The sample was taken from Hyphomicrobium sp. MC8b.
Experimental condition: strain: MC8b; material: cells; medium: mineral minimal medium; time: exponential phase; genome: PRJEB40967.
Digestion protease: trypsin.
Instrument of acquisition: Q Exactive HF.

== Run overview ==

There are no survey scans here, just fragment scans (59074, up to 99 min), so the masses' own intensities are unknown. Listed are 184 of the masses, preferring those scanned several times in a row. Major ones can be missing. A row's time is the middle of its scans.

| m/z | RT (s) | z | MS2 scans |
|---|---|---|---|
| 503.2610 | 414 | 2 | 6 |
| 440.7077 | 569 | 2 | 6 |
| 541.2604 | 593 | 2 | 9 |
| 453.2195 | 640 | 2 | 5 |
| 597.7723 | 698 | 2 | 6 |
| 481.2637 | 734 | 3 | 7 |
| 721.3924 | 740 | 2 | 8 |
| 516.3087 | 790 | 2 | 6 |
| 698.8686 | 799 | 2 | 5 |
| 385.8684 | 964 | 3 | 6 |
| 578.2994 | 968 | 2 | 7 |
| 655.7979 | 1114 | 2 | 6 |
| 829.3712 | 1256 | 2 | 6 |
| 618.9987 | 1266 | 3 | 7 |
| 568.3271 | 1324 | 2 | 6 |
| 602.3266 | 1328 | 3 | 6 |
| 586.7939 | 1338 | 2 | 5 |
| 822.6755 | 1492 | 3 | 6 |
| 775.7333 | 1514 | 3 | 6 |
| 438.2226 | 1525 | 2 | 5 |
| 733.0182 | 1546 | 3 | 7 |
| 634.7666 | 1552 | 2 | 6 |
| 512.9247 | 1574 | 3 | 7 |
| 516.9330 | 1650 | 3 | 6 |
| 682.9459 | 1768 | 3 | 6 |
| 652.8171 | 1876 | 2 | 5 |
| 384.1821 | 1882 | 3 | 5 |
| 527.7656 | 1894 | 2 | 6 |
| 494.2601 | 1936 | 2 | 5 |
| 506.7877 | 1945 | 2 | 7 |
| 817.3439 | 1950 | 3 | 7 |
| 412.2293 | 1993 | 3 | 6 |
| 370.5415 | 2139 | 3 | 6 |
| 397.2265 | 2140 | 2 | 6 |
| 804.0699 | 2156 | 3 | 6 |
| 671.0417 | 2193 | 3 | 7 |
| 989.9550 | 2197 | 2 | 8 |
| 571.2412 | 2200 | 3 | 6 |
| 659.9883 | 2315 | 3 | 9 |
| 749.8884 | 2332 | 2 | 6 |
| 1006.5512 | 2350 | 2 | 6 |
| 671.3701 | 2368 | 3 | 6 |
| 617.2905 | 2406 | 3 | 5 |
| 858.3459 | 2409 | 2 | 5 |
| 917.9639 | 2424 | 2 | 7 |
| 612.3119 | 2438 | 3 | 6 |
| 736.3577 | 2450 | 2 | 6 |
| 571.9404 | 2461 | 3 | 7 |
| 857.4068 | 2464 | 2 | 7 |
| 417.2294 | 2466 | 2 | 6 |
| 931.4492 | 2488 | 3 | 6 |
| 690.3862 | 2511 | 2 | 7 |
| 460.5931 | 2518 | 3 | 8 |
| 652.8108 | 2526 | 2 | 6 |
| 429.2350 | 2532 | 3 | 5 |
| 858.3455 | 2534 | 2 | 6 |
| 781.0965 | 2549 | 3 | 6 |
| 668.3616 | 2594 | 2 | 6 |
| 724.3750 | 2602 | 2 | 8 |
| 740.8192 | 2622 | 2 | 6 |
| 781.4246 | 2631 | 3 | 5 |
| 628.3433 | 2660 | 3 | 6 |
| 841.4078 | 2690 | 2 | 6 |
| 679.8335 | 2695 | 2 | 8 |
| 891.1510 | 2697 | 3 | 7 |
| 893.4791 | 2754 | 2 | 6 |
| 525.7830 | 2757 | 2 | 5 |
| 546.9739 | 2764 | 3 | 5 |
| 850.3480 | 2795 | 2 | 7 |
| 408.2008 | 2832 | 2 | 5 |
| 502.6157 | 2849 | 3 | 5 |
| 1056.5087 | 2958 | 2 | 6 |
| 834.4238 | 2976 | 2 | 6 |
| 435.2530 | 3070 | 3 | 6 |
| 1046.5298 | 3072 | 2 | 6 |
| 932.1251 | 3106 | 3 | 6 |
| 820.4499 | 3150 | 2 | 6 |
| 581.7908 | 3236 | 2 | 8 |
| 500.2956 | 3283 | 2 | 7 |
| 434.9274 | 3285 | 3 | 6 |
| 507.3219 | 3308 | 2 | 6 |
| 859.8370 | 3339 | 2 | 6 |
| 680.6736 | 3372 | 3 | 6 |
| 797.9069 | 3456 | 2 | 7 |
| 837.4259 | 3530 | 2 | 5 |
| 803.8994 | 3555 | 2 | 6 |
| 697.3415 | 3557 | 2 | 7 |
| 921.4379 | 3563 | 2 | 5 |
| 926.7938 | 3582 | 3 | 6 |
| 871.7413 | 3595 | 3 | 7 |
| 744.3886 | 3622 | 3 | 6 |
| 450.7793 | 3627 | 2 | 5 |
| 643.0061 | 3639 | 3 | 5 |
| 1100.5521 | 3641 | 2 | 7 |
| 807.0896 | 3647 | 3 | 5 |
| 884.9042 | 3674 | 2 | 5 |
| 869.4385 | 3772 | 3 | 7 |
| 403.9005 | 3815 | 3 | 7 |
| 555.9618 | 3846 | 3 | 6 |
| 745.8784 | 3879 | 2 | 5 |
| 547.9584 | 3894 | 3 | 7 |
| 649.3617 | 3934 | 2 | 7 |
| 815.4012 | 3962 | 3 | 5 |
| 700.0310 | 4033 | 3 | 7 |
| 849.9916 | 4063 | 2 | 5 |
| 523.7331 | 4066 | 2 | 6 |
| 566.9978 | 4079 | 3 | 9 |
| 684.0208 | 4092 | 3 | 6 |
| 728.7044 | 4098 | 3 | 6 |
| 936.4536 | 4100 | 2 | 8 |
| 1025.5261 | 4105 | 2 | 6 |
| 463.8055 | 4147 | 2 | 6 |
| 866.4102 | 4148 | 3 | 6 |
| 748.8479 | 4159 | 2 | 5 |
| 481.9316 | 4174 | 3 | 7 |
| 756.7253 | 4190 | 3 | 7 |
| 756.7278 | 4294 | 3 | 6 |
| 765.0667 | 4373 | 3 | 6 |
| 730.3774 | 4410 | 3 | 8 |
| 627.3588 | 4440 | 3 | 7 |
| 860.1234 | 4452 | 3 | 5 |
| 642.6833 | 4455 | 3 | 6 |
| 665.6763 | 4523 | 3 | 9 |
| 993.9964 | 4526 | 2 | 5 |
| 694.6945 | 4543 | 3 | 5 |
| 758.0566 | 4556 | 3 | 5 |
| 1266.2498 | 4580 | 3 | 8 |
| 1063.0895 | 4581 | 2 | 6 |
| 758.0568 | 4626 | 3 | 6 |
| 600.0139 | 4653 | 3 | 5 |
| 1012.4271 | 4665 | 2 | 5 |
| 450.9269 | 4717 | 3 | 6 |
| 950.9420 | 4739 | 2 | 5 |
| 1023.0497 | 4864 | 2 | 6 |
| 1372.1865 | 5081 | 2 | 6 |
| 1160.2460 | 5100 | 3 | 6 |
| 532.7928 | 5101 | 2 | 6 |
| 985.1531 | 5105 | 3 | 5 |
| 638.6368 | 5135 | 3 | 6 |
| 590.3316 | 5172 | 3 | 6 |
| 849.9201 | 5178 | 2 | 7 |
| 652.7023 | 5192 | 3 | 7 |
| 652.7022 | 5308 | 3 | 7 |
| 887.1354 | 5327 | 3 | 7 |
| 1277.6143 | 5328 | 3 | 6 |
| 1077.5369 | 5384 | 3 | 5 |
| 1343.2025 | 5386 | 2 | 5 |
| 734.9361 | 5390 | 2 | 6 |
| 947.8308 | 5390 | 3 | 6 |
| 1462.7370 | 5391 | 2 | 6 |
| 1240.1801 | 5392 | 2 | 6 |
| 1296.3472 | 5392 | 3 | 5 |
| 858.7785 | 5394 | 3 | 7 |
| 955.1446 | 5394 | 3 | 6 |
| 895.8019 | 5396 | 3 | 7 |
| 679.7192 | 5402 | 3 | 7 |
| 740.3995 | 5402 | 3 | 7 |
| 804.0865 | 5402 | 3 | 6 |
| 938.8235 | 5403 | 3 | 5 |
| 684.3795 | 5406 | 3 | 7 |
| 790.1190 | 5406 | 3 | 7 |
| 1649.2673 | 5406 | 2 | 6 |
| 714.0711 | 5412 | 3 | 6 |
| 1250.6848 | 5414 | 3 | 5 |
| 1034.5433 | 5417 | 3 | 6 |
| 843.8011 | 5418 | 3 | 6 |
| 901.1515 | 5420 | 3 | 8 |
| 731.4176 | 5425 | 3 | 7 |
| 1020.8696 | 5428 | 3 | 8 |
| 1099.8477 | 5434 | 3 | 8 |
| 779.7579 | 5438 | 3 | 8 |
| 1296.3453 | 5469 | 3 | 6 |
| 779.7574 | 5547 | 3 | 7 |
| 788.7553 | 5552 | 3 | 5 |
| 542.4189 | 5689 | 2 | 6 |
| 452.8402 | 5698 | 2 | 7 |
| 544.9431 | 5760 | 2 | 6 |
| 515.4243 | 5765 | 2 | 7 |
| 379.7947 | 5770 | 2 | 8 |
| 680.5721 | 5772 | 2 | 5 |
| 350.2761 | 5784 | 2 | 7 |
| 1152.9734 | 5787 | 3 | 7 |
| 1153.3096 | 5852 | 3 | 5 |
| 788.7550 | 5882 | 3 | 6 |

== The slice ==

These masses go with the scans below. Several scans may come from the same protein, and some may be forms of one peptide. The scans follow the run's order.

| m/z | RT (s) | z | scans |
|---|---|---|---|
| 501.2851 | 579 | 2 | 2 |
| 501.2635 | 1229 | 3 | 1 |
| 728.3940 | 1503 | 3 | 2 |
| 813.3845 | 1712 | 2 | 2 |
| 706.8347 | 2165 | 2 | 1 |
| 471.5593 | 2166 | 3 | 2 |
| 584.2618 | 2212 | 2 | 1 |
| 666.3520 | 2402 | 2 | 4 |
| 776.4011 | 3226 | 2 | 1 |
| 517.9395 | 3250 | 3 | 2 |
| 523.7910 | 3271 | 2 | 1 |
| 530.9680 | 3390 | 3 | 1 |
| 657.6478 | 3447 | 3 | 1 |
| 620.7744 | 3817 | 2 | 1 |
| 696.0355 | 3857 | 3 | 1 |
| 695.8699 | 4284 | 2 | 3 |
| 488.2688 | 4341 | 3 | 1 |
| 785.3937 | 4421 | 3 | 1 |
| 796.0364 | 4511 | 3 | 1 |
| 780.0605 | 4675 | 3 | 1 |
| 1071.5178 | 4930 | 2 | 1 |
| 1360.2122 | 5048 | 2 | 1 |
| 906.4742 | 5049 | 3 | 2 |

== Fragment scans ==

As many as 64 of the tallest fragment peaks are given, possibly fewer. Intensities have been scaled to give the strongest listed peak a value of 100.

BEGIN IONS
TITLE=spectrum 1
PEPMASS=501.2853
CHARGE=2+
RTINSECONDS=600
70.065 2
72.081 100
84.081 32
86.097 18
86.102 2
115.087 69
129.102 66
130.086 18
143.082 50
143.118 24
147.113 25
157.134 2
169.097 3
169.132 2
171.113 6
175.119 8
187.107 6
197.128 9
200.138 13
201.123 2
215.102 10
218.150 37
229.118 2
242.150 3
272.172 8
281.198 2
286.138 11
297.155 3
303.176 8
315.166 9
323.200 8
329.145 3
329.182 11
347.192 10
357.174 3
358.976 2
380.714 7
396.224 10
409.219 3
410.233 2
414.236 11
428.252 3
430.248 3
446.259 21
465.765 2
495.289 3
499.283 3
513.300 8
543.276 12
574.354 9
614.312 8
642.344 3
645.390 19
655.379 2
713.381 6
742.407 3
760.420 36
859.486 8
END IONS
Rank 1: AAVDAKVEAK 0.99
From: a variant or close relative of Protein translocase subunit SecA (secA, A0A1I7NS47, Hyphomicrobium facile)
What each peak is: y1 at 147.113, y2 at 218.150, y3 at 347.192, y4 at 446.259, y5 at 574.354, y6 at 645.390, y6^2 at 323.200, y7 at 760.420, y7^2 at 380.714, y8 at 859.486, y8^2 at 430.248, y9^2 at 465.765, b2 at 143.082, b3 at 242.150, b4 at 357.174, b7 at 655.379, y1-18 at 129.102, y1-17 at 130.086, y2-18 at 200.138, y2-17 at 201.123, y3-18 at 329.182, y4-18 at 428.252, y7-18 at 742.407, a2 at 115.087, int(AV-28) at 143.118, int(AV) at 171.113, int(VD-28) at 187.107, int(VD) at 215.102, int(VE) at 229.118, int(AVD) at 286.138, int(DAK) at 315.166, int(VDAK) at 414.236, immonium V at 72.081, immonium K-17 at 84.081

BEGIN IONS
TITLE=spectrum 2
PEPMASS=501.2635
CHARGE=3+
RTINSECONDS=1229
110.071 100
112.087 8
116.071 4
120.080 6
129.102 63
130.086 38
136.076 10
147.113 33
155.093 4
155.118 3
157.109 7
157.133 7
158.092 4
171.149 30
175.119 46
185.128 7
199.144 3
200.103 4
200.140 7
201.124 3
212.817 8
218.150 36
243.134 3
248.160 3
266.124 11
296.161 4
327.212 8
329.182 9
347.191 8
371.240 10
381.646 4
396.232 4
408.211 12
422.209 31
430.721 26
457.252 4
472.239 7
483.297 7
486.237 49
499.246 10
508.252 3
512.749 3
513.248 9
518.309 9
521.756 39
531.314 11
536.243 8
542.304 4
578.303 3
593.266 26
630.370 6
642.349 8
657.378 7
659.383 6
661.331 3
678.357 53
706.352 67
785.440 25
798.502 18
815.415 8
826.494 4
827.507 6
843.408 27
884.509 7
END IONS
Rank 1: RYSEGLHQALEAK 0.99
From: Protein translocase subunit SecA (secA, A0A1I7NS47, Hyphomicrobium facile)
What each peak is: y1 at 147.113, y2 at 218.150, y3 at 347.191, y5 at 531.314, b4 at 536.243, b5 at 593.266, b6 at 706.352, b7 at 843.408, b7^2 at 422.209, b8^2 at 486.237, b9^2 at 521.756, b10^2 at 578.303, y1-18 at 129.102, y1-17 at 130.086, y2-18 at 200.140, y2-17 at 201.124, y3-18 at 329.182, y6-17 at 642.349, b9-18^2 at 512.749, b9-17^2 at 513.248, a4 at 508.252, a6 at 678.357, a7 at 815.415, int(AL-28) at 157.133, int(AL) at 185.128, int(QA) at 200.103, int(LE) at 243.134, int(HQ) at 266.124, immonium H at 110.071, immonium R-17 at 112.087, immonium Y at 136.076

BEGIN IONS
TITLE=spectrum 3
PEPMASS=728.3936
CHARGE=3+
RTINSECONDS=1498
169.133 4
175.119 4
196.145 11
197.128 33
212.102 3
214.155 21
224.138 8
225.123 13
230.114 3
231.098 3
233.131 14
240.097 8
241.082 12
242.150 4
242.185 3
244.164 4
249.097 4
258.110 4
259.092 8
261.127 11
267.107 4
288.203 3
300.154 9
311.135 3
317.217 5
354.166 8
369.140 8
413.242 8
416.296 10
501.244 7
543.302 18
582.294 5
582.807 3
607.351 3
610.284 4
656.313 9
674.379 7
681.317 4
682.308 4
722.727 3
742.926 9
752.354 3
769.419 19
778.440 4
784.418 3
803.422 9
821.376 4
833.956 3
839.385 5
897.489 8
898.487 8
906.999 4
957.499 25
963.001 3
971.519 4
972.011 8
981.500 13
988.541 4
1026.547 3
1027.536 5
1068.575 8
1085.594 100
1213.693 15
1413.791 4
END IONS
Rank 1: no peptide assigned

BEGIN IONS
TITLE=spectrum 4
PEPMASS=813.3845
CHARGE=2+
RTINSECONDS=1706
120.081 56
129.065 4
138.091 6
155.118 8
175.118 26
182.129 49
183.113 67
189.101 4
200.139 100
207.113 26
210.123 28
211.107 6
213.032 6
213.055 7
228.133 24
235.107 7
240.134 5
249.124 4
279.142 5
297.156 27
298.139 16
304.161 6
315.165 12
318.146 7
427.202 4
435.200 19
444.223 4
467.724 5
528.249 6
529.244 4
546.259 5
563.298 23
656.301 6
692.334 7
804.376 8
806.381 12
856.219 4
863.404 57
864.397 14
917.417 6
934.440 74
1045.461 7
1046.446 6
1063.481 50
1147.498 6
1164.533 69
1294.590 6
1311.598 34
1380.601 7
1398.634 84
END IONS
Rank 1: QVSFSE(me)AGNEKMER 0.25
From: Protein translocase subunit SecA (secA, A0A1I7NS47, Hyphomicrobium facile), if the peptide is right
What each peak is: y1 at 175.118, y2 at 304.161, y3 at 435.200, y4 at 563.298, y6 at 806.381, y7 at 863.404, y8^2 at 467.724, y10 at 1164.533, y11 at 1311.598, y11^2 at 656.301, y12 at 1398.634, b2 at 228.133, b3 at 315.165, b6 at 692.334, b9 at 934.440, b10 at 1063.481, y10-17 at 1147.498, y11-17 at 1294.590, y12-18 at 1380.601, b2-18 at 210.123, b2-17 at 211.107, b3-18 at 297.156, b3-17 at 298.139, b4-18 at 444.223, b10-18 at 1045.461, b10-17 at 1046.446, a2 at 200.139, prec-18^2 at 804.376, int(AG) at 129.065, int(SF-28) at 207.113, int(SF) at 235.107, immonium F at 120.081

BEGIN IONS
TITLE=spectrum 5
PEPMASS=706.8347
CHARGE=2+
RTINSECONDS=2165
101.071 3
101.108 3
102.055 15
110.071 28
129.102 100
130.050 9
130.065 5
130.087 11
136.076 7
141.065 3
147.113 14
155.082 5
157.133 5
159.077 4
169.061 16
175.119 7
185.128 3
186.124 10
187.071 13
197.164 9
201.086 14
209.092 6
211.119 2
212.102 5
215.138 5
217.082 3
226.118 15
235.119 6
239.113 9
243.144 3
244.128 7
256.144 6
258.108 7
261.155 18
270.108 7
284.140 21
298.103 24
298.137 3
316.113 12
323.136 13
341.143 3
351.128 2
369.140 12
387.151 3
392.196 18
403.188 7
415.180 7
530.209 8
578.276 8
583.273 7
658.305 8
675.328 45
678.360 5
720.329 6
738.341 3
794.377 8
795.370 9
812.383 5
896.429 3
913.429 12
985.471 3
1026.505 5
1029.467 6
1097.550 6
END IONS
Rank 1: EGEAITHPWMNK 0.99
From: a variant or close relative of Protein translocase subunit SecA (secA, A0A1I7NS47, Hyphomicrobium facile)
What each peak is: y1 at 147.113, y2 at 261.155, y3 at 392.196, y4 at 578.276, y5 at 675.328, y6 at 812.383, y7 at 913.429, y9 at 1097.550, b2 at 187.071, b3 at 316.113, b4 at 387.151, b7 at 738.341, y1-18 at 129.102, y1-17 at 130.087, y2-18 at 243.144, y2-17 at 244.128, y5-17 at 658.305, b2-18 at 169.061, b3-18 at 298.103, b4-18 at 369.140, b6-18 at 583.273, b7-18 at 720.329, a1 at 102.055, a2 at 159.077, int(AI-28) at 157.133, int(AI) at 185.128, int(EA) at 201.086, int(TH-28) at 211.119, int(IT) at 215.138, int(HP) at 235.119, int(TH) at 239.113, int(PW-28) at 256.144, int(GEA) at 258.108, int(PW) at 284.140, int(PWM) at 415.180, immonium K at 101.108, immonium H at 110.071

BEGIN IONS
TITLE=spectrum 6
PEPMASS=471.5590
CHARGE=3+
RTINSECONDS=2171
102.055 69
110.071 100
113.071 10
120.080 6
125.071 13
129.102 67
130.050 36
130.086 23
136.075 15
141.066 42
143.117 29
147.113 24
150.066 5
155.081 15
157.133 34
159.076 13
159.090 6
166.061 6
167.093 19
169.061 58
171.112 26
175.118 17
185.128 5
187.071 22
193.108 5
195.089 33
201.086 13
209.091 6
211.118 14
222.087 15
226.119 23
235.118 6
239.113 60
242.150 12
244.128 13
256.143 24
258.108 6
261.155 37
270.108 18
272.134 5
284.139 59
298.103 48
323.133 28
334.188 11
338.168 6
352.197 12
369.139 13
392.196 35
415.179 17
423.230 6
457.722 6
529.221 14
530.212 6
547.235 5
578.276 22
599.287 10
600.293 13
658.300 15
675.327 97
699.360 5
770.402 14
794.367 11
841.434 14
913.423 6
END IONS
The same neutral mass as scan 5, at another charge and at about the same time. Recurring here: scan 5's b2, y1, y2, y3, y4 and y5.
Rank 1: EGEAITHPWMNK 0.99
From: a variant or close relative of Protein translocase subunit SecA (secA, A0A1I7NS47, Hyphomicrobium facile)
What each peak is: y1 at 147.113, y2 at 261.155, y3 at 392.196, y4 at 578.276, y5 at 675.327, y5^2 at 338.168, b2 at 187.071, y1-18 at 129.102, y1-17 at 130.086, y2-17 at 244.128, y5-17 at 658.300, b2-18 at 169.061, b3-18 at 298.103, b4-18 at 369.139, a1 at 102.055, a2 at 159.076, int(AI-28) at 157.133, int(AI) at 185.128, int(EA) at 201.086, int(TH-28) at 211.118, int(HP) at 235.118, int(TH) at 239.113, int(PW-28) at 256.143, int(GEA) at 258.108, int(PW) at 284.139, int(ITH-18) at 334.188, int(ITH) at 352.197, int(PWM) at 415.179, int(PWMN) at 529.221, immonium H at 110.071, immonium W at 159.090

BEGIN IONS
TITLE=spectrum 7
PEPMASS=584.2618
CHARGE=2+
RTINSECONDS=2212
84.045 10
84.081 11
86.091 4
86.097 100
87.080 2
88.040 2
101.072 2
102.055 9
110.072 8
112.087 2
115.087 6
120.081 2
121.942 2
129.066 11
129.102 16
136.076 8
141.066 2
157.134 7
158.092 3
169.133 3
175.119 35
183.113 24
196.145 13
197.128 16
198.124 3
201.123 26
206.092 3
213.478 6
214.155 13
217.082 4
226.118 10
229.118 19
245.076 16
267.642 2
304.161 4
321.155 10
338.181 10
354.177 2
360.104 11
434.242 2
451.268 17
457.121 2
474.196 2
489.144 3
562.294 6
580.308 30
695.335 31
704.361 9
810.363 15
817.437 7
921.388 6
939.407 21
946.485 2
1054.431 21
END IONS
Rank 1: IDEDDEIYR 0.99
From: a variant or close relative of Protein translocase subunit SecA (secA, A0A1I7NS47, Hyphomicrobium facile)
What each peak is: y1 at 175.119, y2 at 338.181, y3 at 451.268, y4 at 580.308, y5 at 695.335, y6 at 810.363, y7 at 939.407, y8 at 1054.431, b2 at 229.118, y1-17 at 158.092, y2-17 at 321.155, y3-17 at 434.242, y4-18 at 562.294, y7-18 at 921.388, a2 at 201.123, int(DE-28) at 217.082, int(DE) at 245.076, int(DED) at 360.104, int(EDDE) at 489.144, immonium E-18 at 84.045, immonium L/I at 86.097, immonium D at 88.040, immonium E at 102.055, immonium R-17 at 112.087, immonium Y at 136.076

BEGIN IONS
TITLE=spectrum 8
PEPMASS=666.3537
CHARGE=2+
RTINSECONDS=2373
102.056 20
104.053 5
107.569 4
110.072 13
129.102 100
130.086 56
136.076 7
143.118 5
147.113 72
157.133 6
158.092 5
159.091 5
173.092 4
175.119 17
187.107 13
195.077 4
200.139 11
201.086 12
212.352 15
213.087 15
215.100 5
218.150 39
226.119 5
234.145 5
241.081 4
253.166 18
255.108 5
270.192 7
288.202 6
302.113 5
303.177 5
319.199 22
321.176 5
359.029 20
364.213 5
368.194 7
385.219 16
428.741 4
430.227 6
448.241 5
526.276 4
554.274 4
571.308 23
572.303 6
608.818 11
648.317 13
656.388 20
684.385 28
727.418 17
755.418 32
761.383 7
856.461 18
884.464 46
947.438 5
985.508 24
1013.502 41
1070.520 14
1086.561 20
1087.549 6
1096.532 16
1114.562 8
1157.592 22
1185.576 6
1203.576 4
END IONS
Rank 1: LRDWIAEETAK 0.99
From: Protein translocase subunit SecA (secA, A0A1I7NS47, Hyphomicrobium facile)
What each peak is: y1 at 147.113, y2 at 218.150, y3 at 319.199, y4 at 448.241, y6 at 648.317, b2 at 270.192, b3 at 385.219, b4 at 571.308, b5 at 684.385, b6 at 755.418, b7 at 884.464, b8 at 1013.502, b9 at 1114.562, b10 at 1185.576, y1-18 at 129.102, y1-17 at 130.086, y2-18 at 200.139, y4-18 at 430.227, b2-17 at 253.166, b3-17 at 368.194, b4-17 at 554.274, b9-18 at 1096.532, a5 at 656.388, a8 at 985.508, a9 at 1086.561, a10 at 1157.592, int(TA) at 173.092, int(AE) at 201.086, int(DW) at 302.113, immonium E at 102.056, immonium W at 159.091

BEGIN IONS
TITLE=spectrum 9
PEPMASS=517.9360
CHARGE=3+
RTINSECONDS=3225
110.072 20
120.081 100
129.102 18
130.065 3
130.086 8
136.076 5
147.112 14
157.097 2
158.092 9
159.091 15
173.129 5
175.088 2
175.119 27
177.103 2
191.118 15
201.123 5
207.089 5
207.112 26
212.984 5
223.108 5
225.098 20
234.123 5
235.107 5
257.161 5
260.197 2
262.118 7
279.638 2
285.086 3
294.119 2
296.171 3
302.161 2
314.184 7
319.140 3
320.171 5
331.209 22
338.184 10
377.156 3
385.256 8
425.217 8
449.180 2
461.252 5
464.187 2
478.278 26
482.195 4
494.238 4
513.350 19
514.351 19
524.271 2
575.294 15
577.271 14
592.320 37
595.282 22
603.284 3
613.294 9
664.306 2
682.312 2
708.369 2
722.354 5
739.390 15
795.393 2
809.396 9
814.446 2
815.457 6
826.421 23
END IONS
Rank 1: LSHSSTISFNFGVR 0.99
From: Protoporphyrinogen oxidase (SAMN04488557_2103, A0A1I7NGM7, Hyphomicrobium facile)
What each peak is: y1 at 175.119, y3 at 331.209, y4 at 478.278, y5 at 592.320, y6 at 739.390, y7 at 826.421, b2 at 201.123, b3 at 338.184, b4 at 425.217, b6 at 613.294, y1-17 at 158.092, y2-17 at 257.161, y3-17 at 314.184, y4-17 at 461.252, y5-17 at 575.294, y7-17 at 809.396, b3-18 at 320.171, b5-18 at 494.238, b6-18 at 595.282, b7-18 at 708.369, b8-18 at 795.393, a2 at 173.129, int(GV-28) at 129.102, int(GV) at 157.097, int(SH-18) at 207.089, int(SF-28) at 207.112, int(SH) at 225.098, int(FN-28) at 234.123, int(SF) at 235.107, int(FN) at 262.118, int(NFG) at 319.140, immonium H at 110.072, immonium F at 120.081

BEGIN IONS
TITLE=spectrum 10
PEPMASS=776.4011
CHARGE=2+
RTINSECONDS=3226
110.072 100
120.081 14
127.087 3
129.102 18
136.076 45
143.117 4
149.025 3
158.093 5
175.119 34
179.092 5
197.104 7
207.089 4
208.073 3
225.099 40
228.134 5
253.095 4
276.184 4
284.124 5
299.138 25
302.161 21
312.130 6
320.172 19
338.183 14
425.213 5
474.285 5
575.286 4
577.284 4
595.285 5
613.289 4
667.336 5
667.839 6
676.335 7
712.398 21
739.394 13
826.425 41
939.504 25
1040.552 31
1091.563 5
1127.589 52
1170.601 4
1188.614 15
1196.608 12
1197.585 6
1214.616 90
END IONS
Same neutral mass as scan 9, in a different charge state and at about the same time. The peaks in common include that scan's b3, b4, b6, y1, y6 and y7.
Rank 1: LSHSSTISFNFGVR 0.99
From: Protoporphyrinogen oxidase (SAMN04488557_2103, A0A1I7NGM7, Hyphomicrobium facile)
What each peak is: y1 at 175.119, y6 at 739.394, y7 at 826.425, y8 at 939.504, y9 at 1040.552, y10 at 1127.589, y11 at 1214.616, y12^2 at 676.335, b3 at 338.183, b4 at 425.213, b6 at 613.289, y1-17 at 158.093, y5-17 at 575.286, y11-18 at 1196.608, y11-17 at 1197.585, y12-18^2 at 667.336, b3-18 at 320.172, b6-18 at 595.285, int(SH-28) at 197.104, int(SH-18) at 207.089, int(SH) at 225.099, int(SHS) at 312.130, immonium H at 110.072, immonium F at 120.081, y12-18^2 13C at 667.839

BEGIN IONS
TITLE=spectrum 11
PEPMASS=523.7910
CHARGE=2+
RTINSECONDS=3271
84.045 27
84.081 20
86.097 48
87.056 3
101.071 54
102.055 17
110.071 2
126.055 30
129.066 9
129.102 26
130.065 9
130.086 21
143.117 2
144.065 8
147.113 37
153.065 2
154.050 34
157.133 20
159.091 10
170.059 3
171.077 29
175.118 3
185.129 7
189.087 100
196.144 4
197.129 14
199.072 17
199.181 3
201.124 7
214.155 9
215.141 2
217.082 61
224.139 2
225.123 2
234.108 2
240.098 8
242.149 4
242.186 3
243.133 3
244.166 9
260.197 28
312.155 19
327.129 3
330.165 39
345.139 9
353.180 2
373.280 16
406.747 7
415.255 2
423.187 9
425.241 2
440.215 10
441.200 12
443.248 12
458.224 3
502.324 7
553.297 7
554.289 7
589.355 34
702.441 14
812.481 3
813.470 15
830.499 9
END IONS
Rank 1: SEQLSELLK 0.99
From: Protein translocase subunit SecA (secA, A0A1I7NS47, Hyphomicrobium facile)
What each peak is: y1 at 147.113, y2 at 260.197, y3 at 373.280, y4 at 502.324, y5 at 589.355, y6 at 702.441, y7 at 830.499, b2 at 217.082, b3 at 345.139, b4 at 458.224, y1-18 at 129.102, y1-17 at 130.086, y2-18 at 242.186, y7-18 at 812.481, y7-17 at 813.470, y7-18^2 at 406.747, b2-18 at 199.072, b3-18 at 327.129, b4-18 at 440.215, b4-17 at 441.200, a2 at 189.087, int(LS) at 201.124, int(QL-28) at 214.155, int(EL-28) at 215.141, int(EL-18) at 225.123, int(QL) at 242.149, int(EL) at 243.133, int(LSE-18) at 312.155, int(LSE) at 330.165, int(LSEL) at 443.248, immonium E-18 at 84.045, immonium K-17 at 84.081, immonium L/I at 86.097, immonium Q at 101.071, immonium E at 102.055

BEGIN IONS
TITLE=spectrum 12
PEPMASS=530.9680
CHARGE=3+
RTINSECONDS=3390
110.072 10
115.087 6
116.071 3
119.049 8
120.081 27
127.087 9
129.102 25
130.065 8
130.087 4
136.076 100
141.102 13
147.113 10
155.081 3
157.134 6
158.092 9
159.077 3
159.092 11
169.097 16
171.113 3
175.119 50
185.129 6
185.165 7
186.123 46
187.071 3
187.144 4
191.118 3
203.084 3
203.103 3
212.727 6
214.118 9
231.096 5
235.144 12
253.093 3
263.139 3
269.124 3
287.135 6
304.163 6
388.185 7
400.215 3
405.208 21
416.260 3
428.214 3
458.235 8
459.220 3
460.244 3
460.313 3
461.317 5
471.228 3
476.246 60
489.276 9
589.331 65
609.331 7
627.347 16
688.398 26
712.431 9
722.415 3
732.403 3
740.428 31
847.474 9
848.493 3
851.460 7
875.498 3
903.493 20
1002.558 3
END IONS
Rank 1: KALEAGGLYVLATER 0.99
From: Protein translocase subunit SecA (secA, A0A1I7NS47, Hyphomicrobium facile)
What each peak is: y1 at 175.119, y2 at 304.163, y3 at 405.208, y4 at 476.246, y5 at 589.331, y6 at 688.398, y7 at 851.460, b7 at 627.347, b8 at 740.428, b9 at 903.493, b10 at 1002.558, y1-17 at 158.092, y2-17 at 287.135, y3-17 at 388.185, y4-18 at 458.235, y4-17 at 459.220, b7-18 at 609.331, b8-18 at 722.415, a8 at 712.431, a9 at 875.498, int(AL-28) at 157.134, int(GL) at 171.113, int(AL) at 185.129, int(TE-28) at 203.103, int(TE) at 231.096, int(YV-28) at 235.144, int(YV) at 263.139, immonium Y at 136.076

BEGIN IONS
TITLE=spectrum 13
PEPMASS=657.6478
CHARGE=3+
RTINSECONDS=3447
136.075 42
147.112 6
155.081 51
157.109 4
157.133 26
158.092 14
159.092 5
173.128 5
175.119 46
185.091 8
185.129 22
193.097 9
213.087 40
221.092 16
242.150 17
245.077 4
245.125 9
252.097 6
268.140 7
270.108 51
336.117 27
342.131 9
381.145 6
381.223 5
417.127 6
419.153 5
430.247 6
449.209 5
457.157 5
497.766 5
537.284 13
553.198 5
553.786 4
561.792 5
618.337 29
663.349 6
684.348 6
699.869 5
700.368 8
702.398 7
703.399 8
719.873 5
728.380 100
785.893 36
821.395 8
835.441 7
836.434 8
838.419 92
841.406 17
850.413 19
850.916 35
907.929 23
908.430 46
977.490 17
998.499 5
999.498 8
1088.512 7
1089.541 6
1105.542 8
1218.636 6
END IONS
Rank 1: GPDEDGYLQRPGFGFASR with an M+2 precursor 0.99
From: asparagine synthase (glutamine-hydrolyzing) (SAMN04488557_1160, A0A1I7N325, Hyphomicrobium facile)
What each peak is: y1 at 175.119, y5 at 537.284, y6 at 684.348, y8 at 838.419, y9^2 at 497.766, y10^2 at 561.792, y11^2 at 618.337, y12^2 at 699.869, y13^2 at 728.380, y14^2 at 785.893, y15^2 at 850.413, y16^2 at 907.929, b2 at 155.081, b3 at 270.108, y1-18 at 157.109, y1-17 at 158.092, y2-17 at 245.125, y8-17 at 821.395, y9-17 at 977.490, y11-17 at 1218.636, y13-17^2 at 719.873, y15-18^2 at 841.406, b3-18 at 252.097, b4-18 at 381.145, int(PD-28) at 185.091, int(GY-28) at 193.097, int(PD) at 213.087, int(GY) at 221.092, int(LQ) at 242.150, int(DE) at 245.077, int(DGY) at 336.117, int(PDE) at 342.131, int(DEDG) at 417.127, int(PDED) at 457.157, immonium Y at 136.075, y12^2 13C at 700.368, y15^2 13C at 850.916, y16^2 13C at 908.430

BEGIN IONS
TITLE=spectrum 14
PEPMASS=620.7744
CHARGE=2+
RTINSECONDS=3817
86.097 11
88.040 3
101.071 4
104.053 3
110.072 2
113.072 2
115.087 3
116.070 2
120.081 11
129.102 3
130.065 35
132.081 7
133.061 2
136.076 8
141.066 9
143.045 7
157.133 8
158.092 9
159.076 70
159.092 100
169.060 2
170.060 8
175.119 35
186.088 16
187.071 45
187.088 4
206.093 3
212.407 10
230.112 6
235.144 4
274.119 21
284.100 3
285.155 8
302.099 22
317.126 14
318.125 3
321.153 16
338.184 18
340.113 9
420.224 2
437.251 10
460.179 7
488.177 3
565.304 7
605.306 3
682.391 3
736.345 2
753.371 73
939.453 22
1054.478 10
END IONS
Rank 1: DADWMGQVYR 0.99
From: Protein translocase subunit SecA (secA, A0A1I7NS47, Hyphomicrobium facile)
What each peak is: y1 at 175.119, y2 at 338.184, y3 at 437.251, y4 at 565.304, y6 at 753.371, y7 at 939.453, y8 at 1054.478, b2 at 187.071, b3 at 302.099, b4 at 488.177, y1-17 at 158.092, y2-17 at 321.153, y3-17 at 420.224, y5-17 at 605.306, y6-17 at 736.345, b2-18 at 169.060, a1 at 88.040, a2 at 159.076, a4 at 460.179, int(GQ) at 186.088, int(GQV) at 285.155, int(MGQ) at 317.126, int(WM) at 318.125, immonium Q at 101.071, immonium M at 104.053, immonium Y at 136.076, immonium W at 159.092

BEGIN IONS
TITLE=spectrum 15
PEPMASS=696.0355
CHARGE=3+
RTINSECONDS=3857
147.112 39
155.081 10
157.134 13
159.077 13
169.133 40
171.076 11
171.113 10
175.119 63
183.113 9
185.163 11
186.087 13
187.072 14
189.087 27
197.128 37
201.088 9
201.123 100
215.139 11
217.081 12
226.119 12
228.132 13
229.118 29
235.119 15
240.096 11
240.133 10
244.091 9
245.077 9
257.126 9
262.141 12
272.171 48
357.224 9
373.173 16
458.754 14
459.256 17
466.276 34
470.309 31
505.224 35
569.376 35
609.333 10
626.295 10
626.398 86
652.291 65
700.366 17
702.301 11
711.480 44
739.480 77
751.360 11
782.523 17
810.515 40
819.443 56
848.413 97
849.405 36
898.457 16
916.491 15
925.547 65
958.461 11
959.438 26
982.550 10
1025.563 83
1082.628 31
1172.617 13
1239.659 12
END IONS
Rank 1: RLSIVGLADGQQPVFNEDK 0.99
From: asparagine synthase (glutamine-hydrolyzing) (SAMN04488557_1160, A0A1I7N325, Hyphomicrobium facile)
What each peak is: y1 at 147.112, y2 at 262.141, y4 at 505.224, y5 at 652.291, y6 at 751.360, y7 at 848.413, b3 at 357.224, b4 at 470.309, b5 at 569.376, b6 at 626.398, b7 at 739.480, b8 at 810.515, b9 at 925.547, y3-18 at 373.173, y8-18 at 958.461, y8-17 at 959.438, a8 at 782.523, int(ADG) at 244.091

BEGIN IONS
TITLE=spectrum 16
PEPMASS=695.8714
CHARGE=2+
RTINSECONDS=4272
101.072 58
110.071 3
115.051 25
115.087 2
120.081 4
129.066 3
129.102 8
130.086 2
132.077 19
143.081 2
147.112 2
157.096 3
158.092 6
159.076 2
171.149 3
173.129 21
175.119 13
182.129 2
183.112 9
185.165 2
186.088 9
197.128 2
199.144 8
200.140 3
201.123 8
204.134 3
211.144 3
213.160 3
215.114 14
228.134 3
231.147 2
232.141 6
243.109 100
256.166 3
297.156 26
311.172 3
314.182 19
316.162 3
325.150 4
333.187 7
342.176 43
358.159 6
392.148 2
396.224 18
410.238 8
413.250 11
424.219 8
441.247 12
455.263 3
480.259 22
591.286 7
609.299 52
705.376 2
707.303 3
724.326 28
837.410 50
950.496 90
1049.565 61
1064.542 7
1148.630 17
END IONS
Rank 1: GGQVVIIDEFTGR 0.99
From: Protein translocase subunit SecA (secA, A0A1I7NS47, Hyphomicrobium facile)
What each peak is: y1 at 175.119, y2 at 232.141, y3 at 333.187, y4 at 480.259, y5 at 609.299, y6 at 724.326, y7 at 837.410, y8 at 950.496, y9 at 1049.565, y10 at 1148.630, b2 at 115.051, b3 at 243.109, b4 at 342.176, b5 at 441.247, y1-17 at 158.092, y3-17 at 316.162, y5-18 at 591.286, y6-17 at 707.303, b4-17 at 325.150, b5-17 at 424.219, a3 at 215.114, a4 at 314.182, a5 at 413.250, int(TG) at 159.076, int(VV-28) at 171.149, int(VI-28) at 185.165, int(GQ) at 186.088, int(VV) at 199.144, int(QV-28) at 200.140, int(VI) at 213.160, int(QV) at 228.134, int(IDE) at 358.159, int(DEF) at 392.148, immonium Q at 101.072, immonium F at 120.081

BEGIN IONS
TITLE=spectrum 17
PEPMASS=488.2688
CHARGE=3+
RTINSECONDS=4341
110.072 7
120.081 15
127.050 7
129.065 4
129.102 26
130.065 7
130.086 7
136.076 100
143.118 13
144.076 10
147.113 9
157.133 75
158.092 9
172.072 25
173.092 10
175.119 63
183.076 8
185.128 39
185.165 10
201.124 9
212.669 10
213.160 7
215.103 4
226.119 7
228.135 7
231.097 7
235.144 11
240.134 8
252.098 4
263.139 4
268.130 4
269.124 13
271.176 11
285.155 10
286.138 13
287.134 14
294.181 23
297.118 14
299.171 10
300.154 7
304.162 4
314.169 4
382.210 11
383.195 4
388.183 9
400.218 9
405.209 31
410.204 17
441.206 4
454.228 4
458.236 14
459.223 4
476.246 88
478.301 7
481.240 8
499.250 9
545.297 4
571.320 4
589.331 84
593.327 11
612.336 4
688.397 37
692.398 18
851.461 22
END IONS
Relative to scan 12, this peptide measures about 128.10 Da lighter. Shared peaks include that scan's y1, y2, y3, y4, y5, y6 and y7. Moved by the same mass: scan 12's b7 to 499.250 (b6 here), b8 to 612.336 (b7 here).
Rank 1: ALEAGGLYVLATER 0.99
From: Protein translocase subunit SecA (secA, A0A1I7NS47, Hyphomicrobium facile)
What each peak is: y1 at 175.119, y2 at 304.162, y3 at 405.209, y4 at 476.246, y5 at 589.331, y6 at 688.397, y7 at 851.461, b2 at 185.128, b3 at 314.169, b6 at 499.250, b7 at 612.336, y1-17 at 158.092, y2-17 at 287.134, y3-17 at 388.183, y4-18 at 458.236, y4-17 at 459.223, y5-18 at 571.320, b6-18 at 481.240, a2 at 157.133, int(AG) at 129.065, int(AT) at 173.092, int(VL-28) at 185.165, int(VL) at 213.160, int(GGL) at 228.135, int(TE) at 231.097, int(YV-28) at 235.144, int(YV) at 263.139, int(AGGL) at 299.171, immonium Y at 136.076

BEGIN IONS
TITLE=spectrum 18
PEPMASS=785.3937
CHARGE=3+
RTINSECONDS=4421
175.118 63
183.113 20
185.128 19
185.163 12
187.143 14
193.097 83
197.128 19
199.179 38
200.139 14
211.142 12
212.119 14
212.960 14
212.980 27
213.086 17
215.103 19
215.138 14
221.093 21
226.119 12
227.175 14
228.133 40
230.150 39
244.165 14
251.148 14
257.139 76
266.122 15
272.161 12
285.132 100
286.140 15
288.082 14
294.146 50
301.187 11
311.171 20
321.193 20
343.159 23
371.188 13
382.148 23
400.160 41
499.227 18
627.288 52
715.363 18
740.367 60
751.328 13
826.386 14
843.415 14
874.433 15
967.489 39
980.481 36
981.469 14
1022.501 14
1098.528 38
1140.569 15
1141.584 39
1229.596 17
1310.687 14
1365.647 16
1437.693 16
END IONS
Rank 1: HFDVQLIGGMVLHQGDIAEM(ox)K 0.99
From: Protein translocase subunit SecA (secA, A0A1I7NS47, Hyphomicrobium facile)
What each peak is: y2 at 294.146, b2 at 285.132, b3 at 400.160, b4 at 499.227, b5 at 627.288, b6 at 740.367, b9 at 967.489, b10 at 1098.528, b12 at 1310.687, b16^2 at 874.433, y2-64 at 230.150, y8-64 at 843.415, b3-18 at 382.148, b13-18^2 at 715.363, b19-17^2 at 1022.501, a2 at 257.139, int(IGG) at 228.133, int(GDI) at 286.140, int(DVQ) at 343.159

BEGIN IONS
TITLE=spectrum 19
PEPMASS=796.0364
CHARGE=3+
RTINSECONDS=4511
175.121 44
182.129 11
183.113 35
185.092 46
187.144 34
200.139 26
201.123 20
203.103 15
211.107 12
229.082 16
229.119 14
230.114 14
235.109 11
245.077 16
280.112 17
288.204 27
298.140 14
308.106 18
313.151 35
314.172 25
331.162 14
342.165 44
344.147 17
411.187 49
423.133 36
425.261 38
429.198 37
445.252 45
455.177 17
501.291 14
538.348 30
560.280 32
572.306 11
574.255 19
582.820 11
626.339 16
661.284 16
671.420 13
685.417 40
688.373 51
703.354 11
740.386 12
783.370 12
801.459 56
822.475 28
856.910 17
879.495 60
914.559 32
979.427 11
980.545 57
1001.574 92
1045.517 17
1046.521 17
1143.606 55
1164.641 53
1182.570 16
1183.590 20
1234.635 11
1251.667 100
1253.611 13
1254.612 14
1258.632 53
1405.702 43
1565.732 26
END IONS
Rank 1: TTQVEDFC(cam)FDYTGHFLHLR 0.99
From: Protoporphyrinogen oxidase (SAMN04488557_2103, A0A1I7NGM7, Hyphomicrobium facile)
What each peak is: y1 at 175.121, y2 at 288.204, y3 at 425.261, y4 at 538.348, y5 at 685.417, y6 at 822.475, y7 at 879.495, y8 at 980.545, y9 at 1143.606, y9^2 at 572.306, y10 at 1258.632, y11 at 1405.702, y11^2 at 703.354, y12 at 1565.732, y12^2 at 783.370, y13^2 at 856.910, b2 at 203.103, b3 at 331.162, b2-18 at 185.092, b3-18 at 313.151, int(VED) at 344.147, int(DFC(cam)) at 423.133, int(FC(cam)F) at 455.177

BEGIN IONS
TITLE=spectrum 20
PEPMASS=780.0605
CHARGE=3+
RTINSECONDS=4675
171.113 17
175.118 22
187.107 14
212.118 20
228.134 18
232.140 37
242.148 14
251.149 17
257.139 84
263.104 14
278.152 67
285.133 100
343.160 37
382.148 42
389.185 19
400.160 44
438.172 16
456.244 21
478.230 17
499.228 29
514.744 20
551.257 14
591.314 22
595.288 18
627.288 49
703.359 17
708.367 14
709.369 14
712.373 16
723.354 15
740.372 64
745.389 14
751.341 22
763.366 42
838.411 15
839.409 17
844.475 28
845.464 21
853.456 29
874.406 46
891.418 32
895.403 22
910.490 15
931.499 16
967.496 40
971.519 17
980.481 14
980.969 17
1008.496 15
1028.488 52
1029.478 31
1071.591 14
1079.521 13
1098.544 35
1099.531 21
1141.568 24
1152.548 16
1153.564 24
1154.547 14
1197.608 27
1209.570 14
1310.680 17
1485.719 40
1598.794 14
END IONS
Relative to scan 18, the neutral mass is about 16.00 Da lighter. The peaks in common include that scan's b2, b3, b4, b5, b6, b9, b10 and b12. Moved by the same mass: scan 18's y2 to 278.152.
Rank 1: HFDVQLIGGMVLHQGDIAEMK 0.99
From: Protein translocase subunit SecA (secA, A0A1I7NS47, Hyphomicrobium facile)
What each peak is: y2 at 278.152, y4 at 478.230, y5 at 591.314, y7 at 763.366, y8 at 891.418, y9 at 1028.488, y9^2 at 514.744, y10 at 1141.568, y14 at 1485.719, y15 at 1598.794, b2 at 285.133, b3 at 400.160, b4 at 499.228, b5 at 627.288, b6 at 740.372, b7 at 853.456, b9 at 967.496, b10 at 1098.544, b11 at 1197.608, b12 at 1310.680, y3-18 at 389.185, y8-17 at 874.406, b3-18 at 382.148, b6-17 at 723.354, a2 at 257.139, a6 at 712.373, int(IG) at 171.113, int(VQ) at 228.134, int(QL) at 242.148, int(LH) at 251.149, int(FD) at 263.104, int(DVQ) at 343.160, int(HQGD) at 438.172, int(DVQL) at 456.244

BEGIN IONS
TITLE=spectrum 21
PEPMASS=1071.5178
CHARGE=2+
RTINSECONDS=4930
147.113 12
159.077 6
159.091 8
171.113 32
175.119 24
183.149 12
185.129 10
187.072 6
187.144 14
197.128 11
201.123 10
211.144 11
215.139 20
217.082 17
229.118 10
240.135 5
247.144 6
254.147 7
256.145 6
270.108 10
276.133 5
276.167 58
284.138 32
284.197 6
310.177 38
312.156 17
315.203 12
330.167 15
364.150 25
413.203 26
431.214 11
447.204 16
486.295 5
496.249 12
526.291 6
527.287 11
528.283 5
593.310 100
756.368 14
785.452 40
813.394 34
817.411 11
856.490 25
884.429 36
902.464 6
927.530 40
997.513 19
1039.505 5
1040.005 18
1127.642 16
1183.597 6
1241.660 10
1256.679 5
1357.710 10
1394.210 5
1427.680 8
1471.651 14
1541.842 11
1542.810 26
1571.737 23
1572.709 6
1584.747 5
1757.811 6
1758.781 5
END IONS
Rank 1: VALTGEGSDEWLAGYPWYK 0.99
From: asparagine synthase (glutamine-hydrolyzing) (SAMN04488557_1160, A0A1I7N325, Hyphomicrobium facile)
What each peak is: y1 at 147.113, y2 at 310.177, y3 at 496.249, y4 at 593.310, y5 at 756.368, y6 at 813.394, y7 at 884.429, y8 at 997.513, y9 at 1183.597, y11 at 1427.680, y13 at 1571.737, b2 at 171.113, b3 at 284.197, int(YPW) at 447.204, immonium W at 159.091

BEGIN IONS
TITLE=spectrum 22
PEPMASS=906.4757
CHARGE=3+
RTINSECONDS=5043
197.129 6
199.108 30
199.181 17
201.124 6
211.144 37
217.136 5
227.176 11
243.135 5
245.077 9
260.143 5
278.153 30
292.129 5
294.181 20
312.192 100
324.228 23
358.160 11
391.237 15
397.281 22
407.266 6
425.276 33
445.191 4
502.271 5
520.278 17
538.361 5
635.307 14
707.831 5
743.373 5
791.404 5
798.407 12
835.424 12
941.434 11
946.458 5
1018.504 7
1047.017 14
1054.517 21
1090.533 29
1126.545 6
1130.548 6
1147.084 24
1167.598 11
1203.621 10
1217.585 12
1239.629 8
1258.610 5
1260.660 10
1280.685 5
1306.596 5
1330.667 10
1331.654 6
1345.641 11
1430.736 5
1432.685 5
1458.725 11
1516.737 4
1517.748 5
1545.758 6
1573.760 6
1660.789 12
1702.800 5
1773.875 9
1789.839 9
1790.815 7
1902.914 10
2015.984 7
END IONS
Rank 1: TPLIISGPLEDRADLYQQ(deam)IDALM(ox)K 0.85
From: Protein translocase subunit SecA (secA, A0A1I7NS47, Hyphomicrobium facile)
What each peak is: y7 at 835.424, y9 at 1126.545, y10 at 1239.629, y13^2 at 791.404, y17^2 at 1018.504, y18^2 at 1047.017, y19^2 at 1090.533, y20^2 at 1147.084, y21^2 at 1203.621, b2 at 199.108, b3 at 312.192, b4 at 425.276, b5 at 538.361, y8-17 at 946.458, b3-18 at 294.181, b4-18 at 407.266, a4 at 397.281, int(PLI) at 324.228, int(LED) at 358.160

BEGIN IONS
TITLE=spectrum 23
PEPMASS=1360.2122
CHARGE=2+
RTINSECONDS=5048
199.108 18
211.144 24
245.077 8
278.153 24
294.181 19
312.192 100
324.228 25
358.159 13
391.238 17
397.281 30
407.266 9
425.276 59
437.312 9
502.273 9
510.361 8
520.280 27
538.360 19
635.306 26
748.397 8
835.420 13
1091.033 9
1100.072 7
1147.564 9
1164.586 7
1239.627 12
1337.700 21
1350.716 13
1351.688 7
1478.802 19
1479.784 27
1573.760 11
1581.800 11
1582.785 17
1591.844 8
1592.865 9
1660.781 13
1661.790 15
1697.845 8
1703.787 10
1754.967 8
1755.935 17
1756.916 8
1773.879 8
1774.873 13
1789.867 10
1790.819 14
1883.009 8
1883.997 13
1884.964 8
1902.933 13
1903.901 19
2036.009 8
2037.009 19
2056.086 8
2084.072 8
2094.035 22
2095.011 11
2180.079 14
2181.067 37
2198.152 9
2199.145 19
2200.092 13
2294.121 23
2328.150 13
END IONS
Rank 1: TPLIISGPLEDRADLYQQ(deam)IDALM(ox)K with an M+2 precursor 0.55
From: Protein translocase subunit SecA (secA, A0A1I7NS47, Hyphomicrobium facile), if the peptide is right
What each peak is: y7 at 835.420, y10 at 1239.627, y13 at 1581.800, y17 at 2036.009, y19 at 2180.079, b2 at 199.108, b3 at 312.192, b4 at 425.276, b5 at 538.360, b14 at 1478.802, b15 at 1591.844, b16 at 1754.967, b17 at 1883.009, b3-18 at 294.181, b4-18 at 407.266, b21-17 at 2294.121, b21-17^2 at 1147.564, a4 at 397.281, prec-17^2 at 1350.716, int(PLI) at 324.228, int(LED) at 358.159, int(PLII) at 437.312, b17 13C at 1883.997, y17 13C at 2037.009, y19 13C at 2181.067

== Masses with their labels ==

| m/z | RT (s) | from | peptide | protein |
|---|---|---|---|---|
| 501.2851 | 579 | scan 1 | AAVDAKVEAK | a variant or close relative of secA |
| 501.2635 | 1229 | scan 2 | RYSEGLHQALEAK | secA |
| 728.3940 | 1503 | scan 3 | not assigned | - |
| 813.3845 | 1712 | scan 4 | QVSFSE(me)AGNEKMER (only a guess) | secA, if the peptide is right |
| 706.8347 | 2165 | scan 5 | EGEAITHPWMNK | a variant or close relative of secA |
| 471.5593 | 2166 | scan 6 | EGEAITHPWMNK | a variant or close relative of secA |
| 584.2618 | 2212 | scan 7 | IDEDDEIYR | a variant or close relative of secA |
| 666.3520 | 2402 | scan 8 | LRDWIAEETAK | secA |
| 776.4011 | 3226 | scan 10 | LSHSSTISFNFGVR | Protoporphyrinogen oxidase (A0A1I7NGM7) |
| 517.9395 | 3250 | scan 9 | LSHSSTISFNFGVR | Protoporphyrinogen oxidase (A0A1I7NGM7) |
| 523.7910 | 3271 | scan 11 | SEQLSELLK | secA |
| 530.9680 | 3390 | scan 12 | KALEAGGLYVLATER | secA |
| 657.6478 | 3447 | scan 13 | GPDEDGYLQRPGFGFASR with an M+2 precursor | asparagine synthase (glutamine-hydrolyzing) (A0A1I7N325) |
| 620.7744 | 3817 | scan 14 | DADWMGQVYR | secA |
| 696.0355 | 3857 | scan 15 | RLSIVGLADGQQPVFNEDK | asparagine synthase (glutamine-hydrolyzing) (A0A1I7N325) |
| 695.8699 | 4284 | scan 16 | GGQVVIIDEFTGR | secA |
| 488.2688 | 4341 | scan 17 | ALEAGGLYVLATER | secA |
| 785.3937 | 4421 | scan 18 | HFDVQLIGGMVLHQGDIAEM(ox)K | secA |
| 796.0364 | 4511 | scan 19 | TTQVEDFC(cam)FDYTGHFLHLR | Protoporphyrinogen oxidase (A0A1I7NGM7) |
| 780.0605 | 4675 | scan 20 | HFDVQLIGGMVLHQGDIAEMK | secA |
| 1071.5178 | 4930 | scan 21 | VALTGEGSDEWLAGYPWYK | asparagine synthase (glutamine-hydrolyzing) (A0A1I7N325) |
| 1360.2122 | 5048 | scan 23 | TPLIISGPLEDRADLYQQ(deam)IDALM(ox)K with an M+2 precursor (uncertain) | secA, if the peptide is right |
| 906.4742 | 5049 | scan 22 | TPLIISGPLEDRADLYQQ(deam)IDALM(ox)K | secA |

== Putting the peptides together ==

- Scans 1, 2, 5, 6, 7, 8, 11, 12, 14, 16, 17, 18, 20 and 22: 12 peptides of Protein translocase subunit SecA (secA, A0A1I7NS47, Hyphomicrobium facile) or of its close relatives. Scans 4 and 23 may belong here too.
- Scans 9, 10 and 19: 2 peptides of Protoporphyrinogen oxidase (SAMN04488557_2103, A0A1I7NGM7, Hyphomicrobium facile). These scans cover residues 43-61 and 274-287 of its 434 residues.
- Scans 13, 15 and 21: 3 peptides of asparagine synthase (glutamine-hydrolyzing) (SAMN04488557_1160, A0A1I7N325, Hyphomicrobium facile). These scans cover residues 32-68 and 373-391 of its 679 residues.